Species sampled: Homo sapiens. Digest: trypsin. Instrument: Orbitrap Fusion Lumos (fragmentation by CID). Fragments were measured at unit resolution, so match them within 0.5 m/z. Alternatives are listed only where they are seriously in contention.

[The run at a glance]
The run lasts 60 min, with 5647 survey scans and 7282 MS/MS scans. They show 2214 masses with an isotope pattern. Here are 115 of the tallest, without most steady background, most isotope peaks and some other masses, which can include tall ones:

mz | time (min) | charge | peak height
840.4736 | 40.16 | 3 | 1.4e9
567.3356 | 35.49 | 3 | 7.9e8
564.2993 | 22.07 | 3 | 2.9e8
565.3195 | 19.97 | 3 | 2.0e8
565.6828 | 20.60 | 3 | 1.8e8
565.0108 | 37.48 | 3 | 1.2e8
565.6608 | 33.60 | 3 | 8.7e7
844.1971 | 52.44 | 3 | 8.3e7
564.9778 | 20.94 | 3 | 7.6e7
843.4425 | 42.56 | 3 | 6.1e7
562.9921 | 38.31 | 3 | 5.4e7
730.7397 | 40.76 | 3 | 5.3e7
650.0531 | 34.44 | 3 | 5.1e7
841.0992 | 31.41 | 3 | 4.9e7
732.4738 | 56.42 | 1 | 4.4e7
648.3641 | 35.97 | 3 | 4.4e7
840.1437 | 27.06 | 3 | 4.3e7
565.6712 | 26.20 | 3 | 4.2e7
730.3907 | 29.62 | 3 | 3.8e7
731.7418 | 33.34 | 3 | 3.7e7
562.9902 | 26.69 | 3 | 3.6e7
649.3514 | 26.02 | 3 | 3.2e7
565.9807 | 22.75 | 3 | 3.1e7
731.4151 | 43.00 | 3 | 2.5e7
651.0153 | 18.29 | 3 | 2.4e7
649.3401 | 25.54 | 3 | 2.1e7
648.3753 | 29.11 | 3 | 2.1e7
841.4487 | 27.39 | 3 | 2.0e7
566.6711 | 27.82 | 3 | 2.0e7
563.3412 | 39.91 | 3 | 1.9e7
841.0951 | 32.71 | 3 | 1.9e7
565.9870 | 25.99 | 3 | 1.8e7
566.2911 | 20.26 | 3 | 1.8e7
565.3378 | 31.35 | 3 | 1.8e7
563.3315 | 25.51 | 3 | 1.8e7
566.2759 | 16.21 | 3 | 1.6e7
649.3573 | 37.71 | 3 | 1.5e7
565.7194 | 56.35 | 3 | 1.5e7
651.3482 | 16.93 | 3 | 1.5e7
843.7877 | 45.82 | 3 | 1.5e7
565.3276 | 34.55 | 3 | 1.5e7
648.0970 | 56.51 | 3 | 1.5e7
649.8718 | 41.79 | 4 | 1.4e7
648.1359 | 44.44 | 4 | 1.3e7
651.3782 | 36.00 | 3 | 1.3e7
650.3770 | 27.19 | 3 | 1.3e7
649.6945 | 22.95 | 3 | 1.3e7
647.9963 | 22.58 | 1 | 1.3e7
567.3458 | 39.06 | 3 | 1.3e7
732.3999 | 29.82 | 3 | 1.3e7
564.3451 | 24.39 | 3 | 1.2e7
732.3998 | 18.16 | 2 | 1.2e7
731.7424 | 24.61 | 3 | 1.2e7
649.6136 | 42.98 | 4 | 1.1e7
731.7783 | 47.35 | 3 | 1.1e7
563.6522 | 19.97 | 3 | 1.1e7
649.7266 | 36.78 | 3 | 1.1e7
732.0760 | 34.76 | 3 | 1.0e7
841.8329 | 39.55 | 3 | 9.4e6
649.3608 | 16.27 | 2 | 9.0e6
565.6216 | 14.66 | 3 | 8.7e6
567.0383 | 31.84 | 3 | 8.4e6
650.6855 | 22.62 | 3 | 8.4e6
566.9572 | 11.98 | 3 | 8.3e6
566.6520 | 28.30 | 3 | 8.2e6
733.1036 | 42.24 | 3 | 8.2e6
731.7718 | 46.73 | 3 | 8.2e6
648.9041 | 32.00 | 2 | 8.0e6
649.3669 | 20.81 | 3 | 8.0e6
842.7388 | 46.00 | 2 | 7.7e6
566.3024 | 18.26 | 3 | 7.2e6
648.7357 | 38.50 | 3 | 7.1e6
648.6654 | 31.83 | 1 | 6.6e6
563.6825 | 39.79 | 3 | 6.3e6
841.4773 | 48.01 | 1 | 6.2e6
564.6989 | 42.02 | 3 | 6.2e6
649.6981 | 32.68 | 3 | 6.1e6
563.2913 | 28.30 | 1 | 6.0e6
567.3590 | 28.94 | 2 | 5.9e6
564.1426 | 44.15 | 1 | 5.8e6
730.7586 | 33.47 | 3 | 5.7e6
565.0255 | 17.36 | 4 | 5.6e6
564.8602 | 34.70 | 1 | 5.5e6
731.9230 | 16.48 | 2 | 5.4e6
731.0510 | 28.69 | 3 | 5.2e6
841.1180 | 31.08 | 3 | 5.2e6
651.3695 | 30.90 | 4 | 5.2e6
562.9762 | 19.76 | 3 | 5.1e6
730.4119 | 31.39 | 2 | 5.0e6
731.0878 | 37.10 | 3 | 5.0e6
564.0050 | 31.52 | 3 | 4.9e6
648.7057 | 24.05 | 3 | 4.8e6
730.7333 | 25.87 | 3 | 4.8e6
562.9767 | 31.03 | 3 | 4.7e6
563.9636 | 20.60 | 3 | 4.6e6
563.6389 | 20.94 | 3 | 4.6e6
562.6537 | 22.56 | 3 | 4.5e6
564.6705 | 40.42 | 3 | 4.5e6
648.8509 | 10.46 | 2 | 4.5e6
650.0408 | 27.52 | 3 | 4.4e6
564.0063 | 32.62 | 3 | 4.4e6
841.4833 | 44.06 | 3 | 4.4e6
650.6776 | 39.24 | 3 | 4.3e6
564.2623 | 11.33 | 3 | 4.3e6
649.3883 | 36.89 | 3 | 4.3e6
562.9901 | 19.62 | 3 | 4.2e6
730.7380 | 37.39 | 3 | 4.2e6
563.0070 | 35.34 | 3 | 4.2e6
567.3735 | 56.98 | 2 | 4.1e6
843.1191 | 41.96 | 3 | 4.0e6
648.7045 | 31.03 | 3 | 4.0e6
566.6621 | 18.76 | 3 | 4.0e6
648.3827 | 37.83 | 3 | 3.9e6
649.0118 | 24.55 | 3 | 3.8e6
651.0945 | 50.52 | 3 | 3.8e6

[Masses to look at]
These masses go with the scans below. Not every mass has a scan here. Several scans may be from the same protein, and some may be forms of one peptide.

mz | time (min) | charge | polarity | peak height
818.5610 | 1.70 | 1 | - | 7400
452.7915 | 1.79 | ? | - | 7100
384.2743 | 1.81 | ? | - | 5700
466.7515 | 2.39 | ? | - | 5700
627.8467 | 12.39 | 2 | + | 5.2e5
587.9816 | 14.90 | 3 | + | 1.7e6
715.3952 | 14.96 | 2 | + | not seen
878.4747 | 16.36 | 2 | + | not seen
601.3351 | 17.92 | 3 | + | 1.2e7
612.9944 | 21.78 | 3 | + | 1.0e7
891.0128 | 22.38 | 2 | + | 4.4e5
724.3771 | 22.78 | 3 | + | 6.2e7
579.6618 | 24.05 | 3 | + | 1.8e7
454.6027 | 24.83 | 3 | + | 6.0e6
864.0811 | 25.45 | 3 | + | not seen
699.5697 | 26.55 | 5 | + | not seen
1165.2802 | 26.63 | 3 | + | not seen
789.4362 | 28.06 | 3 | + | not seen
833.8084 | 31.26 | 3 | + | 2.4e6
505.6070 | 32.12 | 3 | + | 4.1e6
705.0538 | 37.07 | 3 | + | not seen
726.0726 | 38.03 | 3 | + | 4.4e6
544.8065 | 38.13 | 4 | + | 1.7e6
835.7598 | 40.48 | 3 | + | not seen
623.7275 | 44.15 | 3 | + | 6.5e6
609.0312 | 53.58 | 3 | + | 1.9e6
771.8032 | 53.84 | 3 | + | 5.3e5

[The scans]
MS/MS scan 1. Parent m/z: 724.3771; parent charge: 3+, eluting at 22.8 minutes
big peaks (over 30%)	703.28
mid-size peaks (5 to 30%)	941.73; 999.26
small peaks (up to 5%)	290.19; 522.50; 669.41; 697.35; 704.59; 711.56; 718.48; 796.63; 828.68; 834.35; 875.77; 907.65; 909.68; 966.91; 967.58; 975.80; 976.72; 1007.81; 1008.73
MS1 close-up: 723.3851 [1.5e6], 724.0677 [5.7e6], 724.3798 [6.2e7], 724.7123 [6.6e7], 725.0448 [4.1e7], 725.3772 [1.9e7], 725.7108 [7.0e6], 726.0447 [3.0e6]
Identified fragments: b8-NH3 2+ (703.28) | b12 2+ (941.73) | b13 2+ (999.26)
Best hit: (tmt)-QFLSETEK(tmt)M(ox)SPEDR (high)

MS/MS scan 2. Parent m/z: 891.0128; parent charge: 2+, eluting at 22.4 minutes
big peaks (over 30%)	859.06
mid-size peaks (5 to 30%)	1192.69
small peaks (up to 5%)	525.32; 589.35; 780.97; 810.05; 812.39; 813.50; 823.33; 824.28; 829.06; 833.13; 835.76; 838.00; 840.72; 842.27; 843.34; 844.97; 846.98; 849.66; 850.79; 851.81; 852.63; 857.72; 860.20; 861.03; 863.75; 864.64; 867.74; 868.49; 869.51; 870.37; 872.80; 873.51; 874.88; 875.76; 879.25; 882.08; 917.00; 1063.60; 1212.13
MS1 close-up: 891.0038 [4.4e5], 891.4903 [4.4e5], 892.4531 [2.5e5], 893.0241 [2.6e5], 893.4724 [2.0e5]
Identified fragments: p-H2O 2+ (882.08) | b6 (1192.69)
Best hit: (tmt)-YEALK(tmt)EPM(ox)VAR (low)

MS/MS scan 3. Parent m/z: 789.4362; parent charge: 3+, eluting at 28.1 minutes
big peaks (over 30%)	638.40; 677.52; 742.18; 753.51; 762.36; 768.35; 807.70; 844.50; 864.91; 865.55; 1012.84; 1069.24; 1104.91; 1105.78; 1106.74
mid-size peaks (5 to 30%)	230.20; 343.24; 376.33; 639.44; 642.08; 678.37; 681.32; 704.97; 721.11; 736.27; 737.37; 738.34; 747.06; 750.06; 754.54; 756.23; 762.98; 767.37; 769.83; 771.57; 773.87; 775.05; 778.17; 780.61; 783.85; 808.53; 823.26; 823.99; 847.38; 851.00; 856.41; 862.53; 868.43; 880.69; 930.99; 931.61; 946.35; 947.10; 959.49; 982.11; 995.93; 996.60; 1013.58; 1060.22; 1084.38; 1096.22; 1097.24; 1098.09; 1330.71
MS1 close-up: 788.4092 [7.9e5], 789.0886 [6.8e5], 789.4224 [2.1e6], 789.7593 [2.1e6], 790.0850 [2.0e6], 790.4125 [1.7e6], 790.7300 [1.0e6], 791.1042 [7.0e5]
Identified fragments: b1 (343.24) | y1 (376.33) | y3 (638.40) | y3 isotope (639.44) | y7 2+ (642.08) | y8 2+ (677.52) | y9 2+ (742.18) | b9 2+ (750.06) | y4 (753.51) | y4 isotope (754.54) | p-H2O 3+ (783.85) | b10 2+ (807.70) | y10 2+ (823.26) | b11 2+ (864.91) | y5 (868.43) | y11 2+ (880.69) | y12 2+ (930.99) | b13 2+ (995.93) | y13 2+ (1012.84) | b6 (1013.58)
Best hit: (tmt)-IYTNYEAGK(tmt)DDYVK(tmt) (very high)

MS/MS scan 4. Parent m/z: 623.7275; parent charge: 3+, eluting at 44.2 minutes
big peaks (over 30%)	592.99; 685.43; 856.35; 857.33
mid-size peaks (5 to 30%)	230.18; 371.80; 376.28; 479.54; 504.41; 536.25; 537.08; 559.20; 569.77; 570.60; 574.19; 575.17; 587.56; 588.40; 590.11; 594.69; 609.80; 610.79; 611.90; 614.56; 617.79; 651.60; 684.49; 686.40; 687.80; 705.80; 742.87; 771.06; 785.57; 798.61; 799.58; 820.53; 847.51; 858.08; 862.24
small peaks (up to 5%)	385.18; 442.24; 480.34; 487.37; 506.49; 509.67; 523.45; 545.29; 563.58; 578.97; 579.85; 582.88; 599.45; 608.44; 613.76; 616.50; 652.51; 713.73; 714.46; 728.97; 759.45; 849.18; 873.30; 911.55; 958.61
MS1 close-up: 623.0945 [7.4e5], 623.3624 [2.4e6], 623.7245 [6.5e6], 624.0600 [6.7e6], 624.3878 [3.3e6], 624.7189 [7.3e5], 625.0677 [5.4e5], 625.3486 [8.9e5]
Identified fragments: y7 2+ (536.25) | b3 (570.60) | y8 2+ (592.99) | b4 (685.43) | b4 isotope (686.40) | y4 or b9 2+ (742.87) | y11 2+ (771.06) | b5 (798.61) | b10 2+ (799.58) | y6 (958.61)
Best hit: (tmt)-VLQDLLSEK(tmt)LPR (very high)

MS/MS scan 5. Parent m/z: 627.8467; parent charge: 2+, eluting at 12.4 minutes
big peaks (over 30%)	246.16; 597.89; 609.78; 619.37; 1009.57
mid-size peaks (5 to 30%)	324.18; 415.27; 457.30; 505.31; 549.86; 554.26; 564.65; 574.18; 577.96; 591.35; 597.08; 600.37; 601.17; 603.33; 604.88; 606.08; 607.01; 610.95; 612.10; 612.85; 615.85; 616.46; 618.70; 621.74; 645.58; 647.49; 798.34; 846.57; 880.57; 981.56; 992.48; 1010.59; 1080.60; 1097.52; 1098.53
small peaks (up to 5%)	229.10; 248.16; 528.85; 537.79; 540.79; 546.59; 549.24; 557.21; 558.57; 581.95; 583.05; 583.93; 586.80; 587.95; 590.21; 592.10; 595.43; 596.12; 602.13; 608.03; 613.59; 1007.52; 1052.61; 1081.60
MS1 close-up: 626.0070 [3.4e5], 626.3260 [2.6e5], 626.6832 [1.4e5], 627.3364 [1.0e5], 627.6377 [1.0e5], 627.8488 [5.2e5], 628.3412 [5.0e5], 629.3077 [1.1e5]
Identified fragments: y2-NH3 (229.10) | y2 (246.16) | b2 (457.30) | b3 (554.26) | p-H2O 2+ (618.70) | y6 (798.34) | b5 (880.57) | a6 (981.56) | b6-NH3 (992.48) | b6 (1009.57) | b6 isotope (1010.59) | a7 (1052.61) | b7 (1080.60) | b7 isotope (1081.60)
Best hit: (tmt)-ARPYYEAR (high)

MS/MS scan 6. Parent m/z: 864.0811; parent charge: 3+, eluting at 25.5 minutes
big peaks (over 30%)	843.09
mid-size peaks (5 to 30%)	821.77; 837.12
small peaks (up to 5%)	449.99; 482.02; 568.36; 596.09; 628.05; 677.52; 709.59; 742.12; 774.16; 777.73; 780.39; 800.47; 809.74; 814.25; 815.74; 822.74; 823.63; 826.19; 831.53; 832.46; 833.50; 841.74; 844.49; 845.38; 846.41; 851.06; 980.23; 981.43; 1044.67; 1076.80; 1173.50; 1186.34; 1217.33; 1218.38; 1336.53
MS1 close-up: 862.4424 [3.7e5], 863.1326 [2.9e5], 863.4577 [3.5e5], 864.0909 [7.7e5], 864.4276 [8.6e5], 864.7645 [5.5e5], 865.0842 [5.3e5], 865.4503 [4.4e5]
Identified fragments: b6 2+ (628.05) | b7 2+ (709.59) | b8 2+ (774.16) | b9 2+ (809.74) | y6 (844.49) | y6 isotope (845.38) | y8 (1044.67)
Best hit: (tmt)-K(tmt)VM(ox)EYEYEAEM(ox)EETYR (high)

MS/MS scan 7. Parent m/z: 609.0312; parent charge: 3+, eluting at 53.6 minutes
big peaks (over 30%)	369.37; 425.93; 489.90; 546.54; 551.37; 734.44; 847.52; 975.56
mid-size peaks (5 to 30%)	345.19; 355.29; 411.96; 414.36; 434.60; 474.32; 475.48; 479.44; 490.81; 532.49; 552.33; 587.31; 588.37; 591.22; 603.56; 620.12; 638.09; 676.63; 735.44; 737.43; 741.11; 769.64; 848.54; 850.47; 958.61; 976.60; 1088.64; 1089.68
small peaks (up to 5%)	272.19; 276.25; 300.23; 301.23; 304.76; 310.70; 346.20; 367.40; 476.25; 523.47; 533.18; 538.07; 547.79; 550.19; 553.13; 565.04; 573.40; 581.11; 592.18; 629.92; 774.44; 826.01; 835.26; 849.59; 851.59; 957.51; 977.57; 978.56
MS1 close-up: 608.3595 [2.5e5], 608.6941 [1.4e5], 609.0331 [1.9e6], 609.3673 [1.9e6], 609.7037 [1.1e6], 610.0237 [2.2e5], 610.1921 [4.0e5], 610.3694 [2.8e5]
Identified fragments: b3 2+ (276.25) | b1 (301.23) | y3 (345.19) | b4 2+ (369.37) | b2 (414.36) | b5 2+ (425.93) | y4 (474.32) | b6 2+ (489.90) | b7 2+ (546.54) | b3 (551.37) | b3 isotope (552.33) | y5 (587.31) | y5 isotope (588.37) | b8 2+ (620.12) | y10 2+ (638.09) | b9 2+ (676.63) | y6 (734.44) | y6 isotope (735.44) | b4 (737.43) | b10 2+ (741.11) | b11 2+ (769.64) | b12 2+ (826.01) | y7 (847.52) | y7 isotope (848.54) | b5 (850.47) | b5 isotope (851.59) | y8-H2O (957.51) | y8 (975.56) | y8 isotope (976.60) | y9 (1088.64) | y9 isotope (1089.68)
Best hit: (tmt)-ALHWLQLFLEGLR (very high)

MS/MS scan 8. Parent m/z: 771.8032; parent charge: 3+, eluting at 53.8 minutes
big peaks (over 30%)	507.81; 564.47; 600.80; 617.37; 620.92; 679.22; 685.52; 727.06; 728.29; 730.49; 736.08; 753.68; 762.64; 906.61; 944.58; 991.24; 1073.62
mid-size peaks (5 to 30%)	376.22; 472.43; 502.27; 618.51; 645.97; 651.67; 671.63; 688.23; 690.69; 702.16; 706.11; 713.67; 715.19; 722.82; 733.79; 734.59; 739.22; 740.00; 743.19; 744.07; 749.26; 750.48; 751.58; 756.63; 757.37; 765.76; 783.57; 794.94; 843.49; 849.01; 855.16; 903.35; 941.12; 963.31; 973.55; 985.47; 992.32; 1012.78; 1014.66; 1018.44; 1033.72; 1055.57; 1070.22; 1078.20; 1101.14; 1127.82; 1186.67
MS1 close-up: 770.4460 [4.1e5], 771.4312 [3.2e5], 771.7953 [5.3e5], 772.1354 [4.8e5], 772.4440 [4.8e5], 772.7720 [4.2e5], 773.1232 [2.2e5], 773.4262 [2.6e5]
Identified fragments: no assignments
Best hit: none found

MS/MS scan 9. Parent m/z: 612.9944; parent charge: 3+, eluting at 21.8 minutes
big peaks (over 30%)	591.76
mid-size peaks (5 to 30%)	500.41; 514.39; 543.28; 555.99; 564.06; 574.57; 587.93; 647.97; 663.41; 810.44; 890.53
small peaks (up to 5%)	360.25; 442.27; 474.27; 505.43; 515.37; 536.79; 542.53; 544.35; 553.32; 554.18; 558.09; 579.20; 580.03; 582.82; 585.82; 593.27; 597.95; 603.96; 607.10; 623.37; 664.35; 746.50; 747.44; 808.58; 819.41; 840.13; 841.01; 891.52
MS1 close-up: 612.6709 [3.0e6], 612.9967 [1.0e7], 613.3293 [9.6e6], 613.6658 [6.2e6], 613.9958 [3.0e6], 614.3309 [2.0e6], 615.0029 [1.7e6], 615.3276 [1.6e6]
Identified fragments: y6 2+ (474.27) | b7 2+ (514.39) | b3 (543.28) | b3 isotope (544.35) | b11 3+ (564.06) | b8 2+ (587.93) | y8 2+ (591.76) | y9 2+ (647.97) | y4 (663.41) | y4 isotope (664.35) | y5 (810.44) | b5 (819.41) | b6 (890.53) | b6 isotope (891.52)
Best hit: (tmt)-VVDLM(diox)AHM(ox)ASK(tmt)E (high)

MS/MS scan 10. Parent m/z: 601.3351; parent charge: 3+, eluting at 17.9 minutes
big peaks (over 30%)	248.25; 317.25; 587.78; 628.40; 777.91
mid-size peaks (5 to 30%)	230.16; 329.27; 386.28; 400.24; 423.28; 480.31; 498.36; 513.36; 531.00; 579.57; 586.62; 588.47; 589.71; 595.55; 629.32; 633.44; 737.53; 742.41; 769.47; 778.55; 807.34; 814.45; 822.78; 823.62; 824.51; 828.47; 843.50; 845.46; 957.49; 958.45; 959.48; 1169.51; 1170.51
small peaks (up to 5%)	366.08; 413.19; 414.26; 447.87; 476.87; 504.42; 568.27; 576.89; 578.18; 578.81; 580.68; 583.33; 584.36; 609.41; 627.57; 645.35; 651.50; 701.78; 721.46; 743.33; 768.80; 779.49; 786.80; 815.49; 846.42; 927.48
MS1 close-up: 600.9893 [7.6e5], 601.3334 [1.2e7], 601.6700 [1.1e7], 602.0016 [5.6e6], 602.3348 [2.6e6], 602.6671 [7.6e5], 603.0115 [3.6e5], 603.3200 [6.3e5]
Identified fragments: b1 (329.27) | b2 (400.24) | b3 (513.36) | b4 (628.40) | b4 isotope (629.32) | b5 (742.41) | b5 isotope (743.33) | b13 2+ (777.91) | y9 or b7 (957.49) | b9 (1169.51) | b9 isotope (1170.51)
Best hit: (tmt)-VAIDNTNPDAASRAR via the M+2 peak (high)

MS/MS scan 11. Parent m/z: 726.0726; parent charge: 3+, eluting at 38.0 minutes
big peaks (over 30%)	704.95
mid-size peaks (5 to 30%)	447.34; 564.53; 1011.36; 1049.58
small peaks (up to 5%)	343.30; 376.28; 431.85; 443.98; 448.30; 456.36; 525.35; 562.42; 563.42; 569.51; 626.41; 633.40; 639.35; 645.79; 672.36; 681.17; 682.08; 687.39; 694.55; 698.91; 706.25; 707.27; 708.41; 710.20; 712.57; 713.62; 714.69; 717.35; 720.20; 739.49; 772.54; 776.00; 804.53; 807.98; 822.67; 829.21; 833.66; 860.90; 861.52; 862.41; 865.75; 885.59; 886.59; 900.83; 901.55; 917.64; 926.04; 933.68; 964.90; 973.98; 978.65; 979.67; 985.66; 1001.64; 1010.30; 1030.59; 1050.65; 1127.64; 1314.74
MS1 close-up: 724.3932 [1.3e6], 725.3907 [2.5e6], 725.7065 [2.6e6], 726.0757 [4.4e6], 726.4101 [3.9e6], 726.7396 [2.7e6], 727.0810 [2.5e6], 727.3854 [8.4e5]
Identified fragments: y2 (447.34) | y2 isotope (448.30) | y3 (562.42) | y3 isotope (563.42) | y8 2+ (564.53) | b11-H2O 2+ (717.35) | p-H2O 3+ (720.20) | b5 (739.49) | y12 2+ (804.53) | b12 2+ (807.98) | y5 (862.41) | b14 2+ (900.83) | y14 2+ (917.64) | b7 (1049.58) | b7 isotope (1050.65)
Best hit: (tmt)-LILGLM(ox)M(diox)PPAHYDAK(tmt) (high)

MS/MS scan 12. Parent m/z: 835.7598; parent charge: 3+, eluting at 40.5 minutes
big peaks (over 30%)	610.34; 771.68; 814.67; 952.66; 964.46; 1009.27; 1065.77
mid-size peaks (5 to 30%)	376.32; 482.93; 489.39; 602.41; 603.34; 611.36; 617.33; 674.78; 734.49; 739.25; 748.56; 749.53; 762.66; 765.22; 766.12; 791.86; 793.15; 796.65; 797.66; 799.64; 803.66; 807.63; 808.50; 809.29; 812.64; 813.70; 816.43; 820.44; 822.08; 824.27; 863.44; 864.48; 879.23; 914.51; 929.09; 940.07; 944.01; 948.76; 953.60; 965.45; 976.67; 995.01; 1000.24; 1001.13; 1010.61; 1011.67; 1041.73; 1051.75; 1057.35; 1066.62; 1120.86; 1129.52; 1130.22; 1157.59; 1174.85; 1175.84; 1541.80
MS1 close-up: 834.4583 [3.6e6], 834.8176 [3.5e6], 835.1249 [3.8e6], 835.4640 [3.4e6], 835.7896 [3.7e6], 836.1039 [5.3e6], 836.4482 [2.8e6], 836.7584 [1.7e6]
Identified fragments: y1 (376.32) | b7 2+ (482.93) | y2 (489.39) | y3 (602.41) | y3 isotope (603.34) | b4 (610.34) | b4 isotope (611.36) | b10 2+ (617.33) | b11 2+ (674.78) | b12 2+ (748.56) | y4 (749.53) | y11-H2O 2+ (762.66) | y11 2+ (771.68) | b13 2+ (822.08) | y5 (863.44) | y5 isotope (864.48) | b14 2+ (879.23) | y14 2+ (948.76) | b15 2+ (952.66) | b7 (964.46) | b7 isotope (965.45) | b16 2+ (1009.27) | y6 (1010.61) | y6 isotope (1011.67) | y16 2+ (1041.73) | b17 2+ (1065.77) | y7 (1157.59) | y11 (1541.80)
Best hit: (tmt)-GHGEPQEPGDDFFNM(ox)LIK(tmt) (very high)

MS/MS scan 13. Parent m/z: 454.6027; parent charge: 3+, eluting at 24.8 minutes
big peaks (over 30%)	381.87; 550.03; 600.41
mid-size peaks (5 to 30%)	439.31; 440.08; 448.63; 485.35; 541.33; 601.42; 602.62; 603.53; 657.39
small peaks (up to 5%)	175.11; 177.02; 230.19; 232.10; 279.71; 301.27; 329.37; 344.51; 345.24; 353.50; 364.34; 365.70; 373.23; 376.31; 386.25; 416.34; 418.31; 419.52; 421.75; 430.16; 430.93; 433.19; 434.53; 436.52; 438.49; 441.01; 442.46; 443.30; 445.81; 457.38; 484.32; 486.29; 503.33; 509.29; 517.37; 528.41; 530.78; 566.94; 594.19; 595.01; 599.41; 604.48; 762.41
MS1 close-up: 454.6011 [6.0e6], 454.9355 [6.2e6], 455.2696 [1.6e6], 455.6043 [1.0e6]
Identified fragments: y3 (345.24) | y7 2+ (381.87) | b2 (386.25) | y8 2+ (439.31) | b3 (485.35) | b3 isotope (486.29) | y10 2+ (517.37) | y5-NH3 (541.33) | b4 (600.41) | b4 isotope (601.42) | b5 (657.39)
Best hit: (tmt)-VGVN(deam)GFGRIGR (very high)

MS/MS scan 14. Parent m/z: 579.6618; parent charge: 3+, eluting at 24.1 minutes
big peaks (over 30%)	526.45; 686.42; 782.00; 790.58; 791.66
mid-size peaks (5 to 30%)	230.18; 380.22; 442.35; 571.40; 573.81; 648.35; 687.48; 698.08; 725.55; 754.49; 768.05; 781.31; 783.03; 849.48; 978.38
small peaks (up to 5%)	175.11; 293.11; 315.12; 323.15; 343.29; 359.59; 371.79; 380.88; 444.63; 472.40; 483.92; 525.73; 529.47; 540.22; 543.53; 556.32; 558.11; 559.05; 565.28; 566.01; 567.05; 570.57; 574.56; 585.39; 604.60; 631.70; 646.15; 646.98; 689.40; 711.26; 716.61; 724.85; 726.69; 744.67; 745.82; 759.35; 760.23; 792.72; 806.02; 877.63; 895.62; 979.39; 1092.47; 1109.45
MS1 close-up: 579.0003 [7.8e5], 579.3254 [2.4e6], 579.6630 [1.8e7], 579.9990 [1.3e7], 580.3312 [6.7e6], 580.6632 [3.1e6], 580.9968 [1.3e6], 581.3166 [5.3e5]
Identified fragments: y1 (175.11) | b1 (343.29) | y4 2+ (380.22) | b2 (442.35) | y6 2+ (526.45) | b3 (571.40) | p-H2O 3+ (573.81) | y8 2+ (648.35) | b4 (686.42) | b4 isotope (687.48) | y9 2+ (698.08) | b8 2+ (725.55) | b9 2+ (782.00) | b5 (849.48) | b6 (978.38) | b6 isotope (979.39)
Best hit: (tmt)-LVEDM(diox)ENK(tmt)IR (high)

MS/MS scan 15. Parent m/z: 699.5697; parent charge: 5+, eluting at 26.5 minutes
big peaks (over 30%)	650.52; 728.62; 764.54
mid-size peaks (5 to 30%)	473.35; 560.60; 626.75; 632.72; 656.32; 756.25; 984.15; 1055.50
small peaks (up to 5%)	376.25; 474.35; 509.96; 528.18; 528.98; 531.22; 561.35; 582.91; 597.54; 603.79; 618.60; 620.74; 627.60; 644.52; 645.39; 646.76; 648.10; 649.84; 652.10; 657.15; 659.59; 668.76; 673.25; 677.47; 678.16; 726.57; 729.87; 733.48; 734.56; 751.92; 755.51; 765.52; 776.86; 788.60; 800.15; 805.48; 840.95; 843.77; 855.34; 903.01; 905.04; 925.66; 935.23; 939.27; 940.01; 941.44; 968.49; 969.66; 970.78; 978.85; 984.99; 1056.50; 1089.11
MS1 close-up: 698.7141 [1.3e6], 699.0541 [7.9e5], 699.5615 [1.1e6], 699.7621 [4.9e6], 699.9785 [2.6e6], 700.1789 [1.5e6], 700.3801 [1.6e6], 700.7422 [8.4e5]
Identified fragments: y2 (473.35) | y2 isotope (474.35) | y3 (560.60) | b7 2+ (618.60) | y4-NH3 (656.32) | y4-NH3 isotope (657.15) | b9 2+ (733.48) | y12 2+ (764.54) | y13 2+ (800.15) | b12 2+ (840.95) | b13 2+ (905.04) | b15 2+ (984.15) | b17 2+ (1089.11)
Best hit: (tmt)-TAEEM(ox)K(tmt)ATESGAQSAPLPM(ox)EGVDISPK(tmt) (very high)

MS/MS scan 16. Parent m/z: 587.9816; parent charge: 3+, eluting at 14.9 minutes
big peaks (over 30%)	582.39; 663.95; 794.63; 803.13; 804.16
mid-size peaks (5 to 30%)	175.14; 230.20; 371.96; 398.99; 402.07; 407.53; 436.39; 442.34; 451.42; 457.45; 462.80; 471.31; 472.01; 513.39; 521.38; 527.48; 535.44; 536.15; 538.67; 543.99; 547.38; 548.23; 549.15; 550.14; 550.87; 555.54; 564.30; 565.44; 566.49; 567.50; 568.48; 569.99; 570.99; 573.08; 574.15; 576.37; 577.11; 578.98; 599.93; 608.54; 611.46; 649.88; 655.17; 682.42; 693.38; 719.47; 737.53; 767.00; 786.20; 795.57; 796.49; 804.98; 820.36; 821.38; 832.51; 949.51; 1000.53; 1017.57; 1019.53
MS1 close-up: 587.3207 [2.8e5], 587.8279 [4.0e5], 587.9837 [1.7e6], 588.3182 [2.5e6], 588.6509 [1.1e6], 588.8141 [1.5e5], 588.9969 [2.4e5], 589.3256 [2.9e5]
Identified fragments: y1 (175.14) | b5 2+ (407.53) | y3 (436.39) | b6 2+ or a2 (471.31) | b7 2+ (535.44) | y4-NH3 (547.38) | y4-NH3 isotope (548.23) | y4 (564.30) | p-H2O 3+ (582.39) | b8 2+ (599.93) | b3-NH3 (611.46) | b9 2+ (663.95) | b4-NH3 (682.42) | y5 (693.38) | b10 2+ (737.53) | b11 2+ (794.63) | y6 (821.38) | y7 (949.51)
Best hit: (tmt)-LREANQQQ(deam)QFNR (high) / (tmt)-LREANQQQQ(deam)FNR (very low)
Positional isomers that this scan does not fully resolve.

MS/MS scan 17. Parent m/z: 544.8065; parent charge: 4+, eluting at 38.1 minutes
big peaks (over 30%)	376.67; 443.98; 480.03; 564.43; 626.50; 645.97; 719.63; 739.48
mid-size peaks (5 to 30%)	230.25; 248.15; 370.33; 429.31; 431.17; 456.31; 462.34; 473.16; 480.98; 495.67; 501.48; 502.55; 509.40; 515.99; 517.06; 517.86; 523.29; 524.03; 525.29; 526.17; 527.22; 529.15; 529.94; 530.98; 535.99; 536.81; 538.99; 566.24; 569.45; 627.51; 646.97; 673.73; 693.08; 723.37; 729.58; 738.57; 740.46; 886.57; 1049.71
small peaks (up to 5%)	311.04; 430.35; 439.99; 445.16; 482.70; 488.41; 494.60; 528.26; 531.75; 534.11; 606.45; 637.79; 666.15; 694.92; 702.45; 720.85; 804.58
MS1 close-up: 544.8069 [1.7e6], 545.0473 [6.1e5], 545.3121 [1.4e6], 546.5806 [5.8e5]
The same neutral mass as scan 11, at another charge and at about the same time. The peaks in common include that scan's b5, b7, y8 2+ and y12 2+.
Identified fragments: y8 3+ (376.67) | y2-H2O (429.31) | y9 3+ (431.17) | b6 2+ (443.98) | b2 (456.31) | y10 3+ (480.03) | y7 2+ (515.99) | y11 3+ (517.86) | b7 2+ (525.29) | y12 3+ (536.81) | y8 2+ (564.43) | b3 (569.45) | b4 (626.50) | b4 isotope (627.51) | y9 2+ (645.97) | y10 2+ (719.63) | b5 (739.48) | b5 isotope (740.46) | y12 2+ (804.58) | b6 (886.57) | b7 (1049.71)
Best hit: (tmt)-LILGLM(ox)M(diox)PPAHYDAK(tmt) (high)

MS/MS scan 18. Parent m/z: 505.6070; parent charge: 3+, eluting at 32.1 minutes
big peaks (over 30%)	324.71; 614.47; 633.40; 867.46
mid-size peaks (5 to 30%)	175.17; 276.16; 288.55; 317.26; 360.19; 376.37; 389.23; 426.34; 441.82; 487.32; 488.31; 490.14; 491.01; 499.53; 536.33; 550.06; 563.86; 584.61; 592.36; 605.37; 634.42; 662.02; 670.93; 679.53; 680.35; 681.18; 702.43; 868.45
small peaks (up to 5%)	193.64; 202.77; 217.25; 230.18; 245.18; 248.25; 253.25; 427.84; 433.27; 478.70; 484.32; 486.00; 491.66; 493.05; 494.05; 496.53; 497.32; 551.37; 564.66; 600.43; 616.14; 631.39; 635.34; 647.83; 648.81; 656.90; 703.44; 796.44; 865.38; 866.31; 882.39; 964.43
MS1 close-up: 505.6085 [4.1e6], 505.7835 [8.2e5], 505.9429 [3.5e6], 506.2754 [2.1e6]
Identified fragments: y1 (175.17) | b1 2+ (193.64) | y5 2+ (317.26) | b3 2+ (324.71) | b4 2+ (360.19) | y3 (389.23) | b5 2+ (441.82) | y8 2+ (491.66) | y4 (536.33) | b7 2+ (563.86) | b8-H2O 2+ (605.37) | b8 2+ (614.47) | b3-NH3 (631.39) | y5 (633.40) | y5 isotope (634.42) | b9-H2O 2+ (662.02) | b9 2+ (670.93) | b4-NH3 (702.43) | b4-NH3 isotope (703.44) | y6 (796.44) | b5-NH3 (865.38) | b5-NH3 isotope (866.31) | y7 (867.46) | y7 isotope (868.45) | b5 (882.39)
Best hit: (tmt)-RFDAM(diox)PFTLR (high)

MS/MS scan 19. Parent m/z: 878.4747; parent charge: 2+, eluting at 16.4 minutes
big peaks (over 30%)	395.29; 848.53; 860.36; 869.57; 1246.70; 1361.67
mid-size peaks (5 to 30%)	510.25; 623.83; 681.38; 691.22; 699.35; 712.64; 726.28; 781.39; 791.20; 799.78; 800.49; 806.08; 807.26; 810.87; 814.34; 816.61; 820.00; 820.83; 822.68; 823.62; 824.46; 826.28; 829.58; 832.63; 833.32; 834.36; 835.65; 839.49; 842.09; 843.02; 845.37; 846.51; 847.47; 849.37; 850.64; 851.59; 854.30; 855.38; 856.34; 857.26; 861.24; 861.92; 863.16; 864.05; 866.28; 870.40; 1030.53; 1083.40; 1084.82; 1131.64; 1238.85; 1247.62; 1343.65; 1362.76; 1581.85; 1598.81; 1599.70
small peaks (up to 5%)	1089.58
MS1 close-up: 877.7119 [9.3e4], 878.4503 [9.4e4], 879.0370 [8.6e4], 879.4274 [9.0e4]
Identified fragments: y3 (395.29) | y4 (510.25) | b7 2+ (623.83) | b8 2+ (681.38) | y10 2+ (699.35) | y6 (726.28) | p-H2O 2+ (869.57) | b5 (1030.53) | y7 (1083.40) | b6 (1131.64) | b7 (1246.70) | b7 isotope (1247.62) | b8-H2O (1343.65) | b8 (1361.67) | b8 isotope (1362.76) | b10 (1581.85)
Best hit: (tmt)-ENSLK(tmt)TDDYGR (very high)

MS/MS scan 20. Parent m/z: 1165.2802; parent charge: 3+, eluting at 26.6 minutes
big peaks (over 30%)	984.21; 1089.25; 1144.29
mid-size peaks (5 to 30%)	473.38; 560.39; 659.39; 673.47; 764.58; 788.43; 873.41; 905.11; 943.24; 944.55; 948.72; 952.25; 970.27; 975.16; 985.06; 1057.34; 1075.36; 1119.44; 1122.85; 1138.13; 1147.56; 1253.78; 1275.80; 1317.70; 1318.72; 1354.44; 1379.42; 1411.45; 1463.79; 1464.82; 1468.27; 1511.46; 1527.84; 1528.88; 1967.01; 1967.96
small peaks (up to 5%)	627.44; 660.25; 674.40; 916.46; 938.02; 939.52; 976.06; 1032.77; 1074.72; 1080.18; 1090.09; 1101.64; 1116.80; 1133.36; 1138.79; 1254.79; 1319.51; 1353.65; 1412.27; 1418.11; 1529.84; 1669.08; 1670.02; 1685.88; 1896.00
The same neutral mass as scan 15, in a different charge state and at about the same time. Recurring here: scan 15's b13 2+, b15 2+, b17 2+, y2, y3 and y12 2+.
Identified fragments: y2 (473.38) | y3 (560.39) | y10 2+ (659.39) | y4 (673.47) | y4 isotope (674.40) | y12 2+ (764.58) | y5 (788.43) | b13 2+ (905.11) | y16 2+ (943.24) | y7 (944.55) | b14 2+ (948.72) | b15-H2O 2+ (975.16) | b15 2+ (984.21) | b16 2+ (1032.77) | b17 2+ (1089.25) | b6-NH3 (1147.56) | b20 2+ (1275.80) | y10 (1317.70) | b22 2+ (1353.65) | b23 2+ (1411.45) | b25 2+ (1511.46) | y12 (1527.84) | y12 isotope (1528.88) | y14 (1685.88) | b14 (1896.00) | b15 (1967.01) | b15 isotope (1967.96)
Best hit: (tmt)-TAEEM(ox)K(tmt)ATESGAQSAPLPM(ox)EGVDISPK(tmt) (high)

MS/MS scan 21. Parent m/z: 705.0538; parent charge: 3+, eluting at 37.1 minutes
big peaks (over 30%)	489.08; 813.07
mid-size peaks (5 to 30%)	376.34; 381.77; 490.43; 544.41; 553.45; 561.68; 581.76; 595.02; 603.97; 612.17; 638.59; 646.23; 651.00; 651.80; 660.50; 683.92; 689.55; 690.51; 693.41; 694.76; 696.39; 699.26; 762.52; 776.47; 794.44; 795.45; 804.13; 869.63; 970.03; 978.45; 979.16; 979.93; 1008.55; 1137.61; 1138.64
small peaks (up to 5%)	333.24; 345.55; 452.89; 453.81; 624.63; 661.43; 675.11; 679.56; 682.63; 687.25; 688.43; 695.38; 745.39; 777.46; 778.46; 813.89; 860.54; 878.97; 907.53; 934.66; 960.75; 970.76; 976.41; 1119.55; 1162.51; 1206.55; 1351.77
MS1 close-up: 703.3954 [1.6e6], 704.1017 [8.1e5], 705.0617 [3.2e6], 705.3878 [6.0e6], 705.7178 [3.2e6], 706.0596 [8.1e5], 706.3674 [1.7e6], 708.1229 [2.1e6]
Identified fragments: y1 (376.34) | b4 2+ (381.77) | b6 2+ or y2 (489.08) | b7-H2O 2+ (544.41) | b7 2+ (553.45) | b8-H2O 2+ (595.02) | b8 2+ (603.97) | b9 2+ (660.50) | b10-H2O 2+ (694.76) | p-H2O 3+ (699.26) | b4-NH3 (745.39) | b4 (762.52) | y4-H2O (776.47) | y4 (794.44) | y4 isotope (795.45) | b11-H2O 2+ (804.13) | b11 2+ (813.07) | b12 2+ (869.63) | y5 (907.53) | b6 (976.41) | y6 (1008.55) | y7 (1137.61) | y7 isotope (1138.64) | b8 (1206.55) | y9 (1351.77)
Best hit: (tmt)-FNRDVDETISW(diox)IK(tmt) (high)

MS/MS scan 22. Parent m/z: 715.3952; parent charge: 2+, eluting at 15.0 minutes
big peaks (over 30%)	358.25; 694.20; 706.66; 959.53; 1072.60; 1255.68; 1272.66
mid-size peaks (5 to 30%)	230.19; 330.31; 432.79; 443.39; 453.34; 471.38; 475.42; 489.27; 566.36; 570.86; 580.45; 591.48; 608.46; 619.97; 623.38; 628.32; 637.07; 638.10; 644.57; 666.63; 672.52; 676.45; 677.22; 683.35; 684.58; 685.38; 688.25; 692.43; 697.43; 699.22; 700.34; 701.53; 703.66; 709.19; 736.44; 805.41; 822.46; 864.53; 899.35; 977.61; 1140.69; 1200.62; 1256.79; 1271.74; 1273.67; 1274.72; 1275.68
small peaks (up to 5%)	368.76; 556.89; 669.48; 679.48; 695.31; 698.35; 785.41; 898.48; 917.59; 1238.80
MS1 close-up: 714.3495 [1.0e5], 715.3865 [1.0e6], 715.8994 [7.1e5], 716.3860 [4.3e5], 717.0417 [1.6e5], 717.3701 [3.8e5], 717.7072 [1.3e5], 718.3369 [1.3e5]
Identified fragments: a1 (330.31) | b1 (358.25) | b4 2+ (368.76) | b5 2+ (432.79) | a2 (443.39) | b2 (471.38) | y4 (566.36) | b7 2+ (570.86) | a3 (580.45) | b3-NH3 (591.48) | b3 (608.46) | y5-H2O (676.45) | y5 (694.20) | y5 isotope (695.31) | p-H2O 2+ (706.66) | b4 (736.44) | y6-NH3 (805.41) | y6 (822.46) | b5 (864.53) | y7 (959.53) | b6 (977.61) | y8 (1072.60) | b7 (1140.69) | b8-NH3 (1238.80) | b8 (1255.68) | b8 isotope (1256.79)
Best hit: (tmt)-QIHQQLYDR (very high)

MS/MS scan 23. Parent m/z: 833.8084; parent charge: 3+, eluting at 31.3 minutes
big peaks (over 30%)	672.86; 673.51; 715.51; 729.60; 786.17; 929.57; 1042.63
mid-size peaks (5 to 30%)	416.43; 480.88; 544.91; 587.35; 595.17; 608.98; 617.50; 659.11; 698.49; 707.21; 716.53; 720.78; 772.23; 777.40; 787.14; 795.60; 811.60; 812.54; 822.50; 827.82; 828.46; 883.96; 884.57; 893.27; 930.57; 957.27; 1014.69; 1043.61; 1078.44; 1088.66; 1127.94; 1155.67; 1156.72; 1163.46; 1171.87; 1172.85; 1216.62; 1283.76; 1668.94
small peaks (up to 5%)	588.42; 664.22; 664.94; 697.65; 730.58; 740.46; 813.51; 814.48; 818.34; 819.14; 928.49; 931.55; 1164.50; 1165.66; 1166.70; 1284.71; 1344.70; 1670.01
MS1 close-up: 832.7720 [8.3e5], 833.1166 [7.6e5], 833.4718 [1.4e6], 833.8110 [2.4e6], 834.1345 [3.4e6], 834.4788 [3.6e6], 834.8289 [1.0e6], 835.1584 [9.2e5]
Identified fragments: b3 2+ (416.43) | b4 2+ (480.88) | b6 2+ (544.91) | y5 (587.35) | y5 isotope (588.42) | b7 2+ (608.98) | b8 2+ (672.86) | y6 (715.51) | b9 2+ (729.60) | b10 2+ (786.17) | y7 (828.46) | b12 2+ (893.27) | y8 (929.57) | y8 isotope (930.57) | b13 2+ or y17 2+ (957.27) | y9 (1042.63) | y9 isotope (1043.61) | b15 2+ (1078.44) | b6 (1088.66) | b16 2+ (1127.94) | y10 (1155.67) | y10 isotope (1156.72) | b17 2+ (1163.46) | b7 (1216.62) | y11 (1283.76) | y11 isotope (1284.71) | b8 (1344.70) | y15 (1668.94) | y15 isotope (1670.01)
Best hit: (tmt)-K(tmt)EDEGAQQLLTLQNQVAR (very high)

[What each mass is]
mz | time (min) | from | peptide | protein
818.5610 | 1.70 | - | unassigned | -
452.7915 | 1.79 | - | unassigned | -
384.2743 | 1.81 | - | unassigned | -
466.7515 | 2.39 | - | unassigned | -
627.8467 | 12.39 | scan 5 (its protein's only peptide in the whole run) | (tmt)-ARPYYEAR | SH3BP5L (rests on one peptide)
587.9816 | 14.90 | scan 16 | (tmt)-LREANQQQ(deam)QFNR (site uncertain) | SPTAN1
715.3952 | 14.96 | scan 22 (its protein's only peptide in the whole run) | (tmt)-QIHQQLYDR | TBCD (rests on one peptide)
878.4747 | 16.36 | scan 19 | (tmt)-ENSLK(tmt)TDDYGR | SPTAN1
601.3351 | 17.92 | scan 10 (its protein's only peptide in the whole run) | (tmt)-VAIDNTNPDAASRAR via the M+2 peak | PNKP (rests on one peptide)
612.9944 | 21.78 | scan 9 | (tmt)-VVDLM(diox)AHM(ox)ASK(tmt)E | GAPDH
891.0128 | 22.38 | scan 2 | (tmt)-YEALK(tmt)EPM(ox)VAR (uncertain) | SPTAN1, if the peptide is right
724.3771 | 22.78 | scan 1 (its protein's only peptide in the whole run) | (tmt)-QFLSETEK(tmt)M(ox)SPEDR | UCHL1 (rests on one peptide)
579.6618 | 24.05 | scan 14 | (tmt)-LVEDM(diox)ENK(tmt)IR | CAPZB
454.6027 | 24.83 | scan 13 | (tmt)-VGVN(deam)GFGRIGR | GAPDH
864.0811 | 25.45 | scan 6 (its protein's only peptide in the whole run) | (tmt)-K(tmt)VM(ox)EYEYEAEM(ox)EETYR | YLPM1 (rests on one peptide)
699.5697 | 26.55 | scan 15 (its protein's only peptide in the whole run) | (tmt)-TAEEM(ox)K(tmt)ATESGAQSAPLPM(ox)EGVDISPK(tmt) | FKBP4 (rests on one peptide)
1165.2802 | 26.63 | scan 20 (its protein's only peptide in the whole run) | (tmt)-TAEEM(ox)K(tmt)ATESGAQSAPLPM(ox)EGVDISPK(tmt) | FKBP4 (rests on one peptide)
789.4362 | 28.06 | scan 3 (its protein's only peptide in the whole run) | (tmt)-IYTNYEAGK(tmt)DDYVK(tmt) | GSTP1 (rests on one peptide)
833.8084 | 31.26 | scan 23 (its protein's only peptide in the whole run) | (tmt)-K(tmt)EDEGAQQLLTLQNQVAR | KIF7 (rests on one peptide)
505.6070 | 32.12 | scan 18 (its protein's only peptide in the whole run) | (tmt)-RFDAM(diox)PFTLR | PA2G4 (rests on one peptide)
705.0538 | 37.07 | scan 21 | (tmt)-FNRDVDETISW(diox)IK(tmt) | SPTAN1
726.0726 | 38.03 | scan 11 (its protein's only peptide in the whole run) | (tmt)-LILGLM(ox)M(diox)PPAHYDAK(tmt) | ANXA6 (rests on one peptide)
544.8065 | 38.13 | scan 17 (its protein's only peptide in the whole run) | (tmt)-LILGLM(ox)M(diox)PPAHYDAK(tmt) | ANXA6 (rests on one peptide)
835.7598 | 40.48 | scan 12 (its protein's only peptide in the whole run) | (tmt)-GHGEPQEPGDDFFNM(ox)LIK(tmt) | GPSM1 (rests on one peptide)
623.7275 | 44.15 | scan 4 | (tmt)-VLQDLLSEK(tmt)LPR | TBC1D2
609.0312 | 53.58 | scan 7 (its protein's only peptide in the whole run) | (tmt)-ALHWLQLFLEGLR | CPTP (rests on one peptide)
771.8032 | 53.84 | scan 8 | unassigned | -

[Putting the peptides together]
- Scans 9 and 13: 2 peptides of Glyceraldehyde-3-phosphate dehydrogenase (GAPDH, P04406). These scans cover residues 6-16 and 324-335 of its 335 residues.
- Scans 16, 19 and 21: 3 peptides of Spectrin alpha chain, non-erythrocytic 1 (SPTAN1, Q13813). These scans cover residues 260-272, 674-685 and 1996-2006 of its 2472 residues. Scan 2 may belong here too.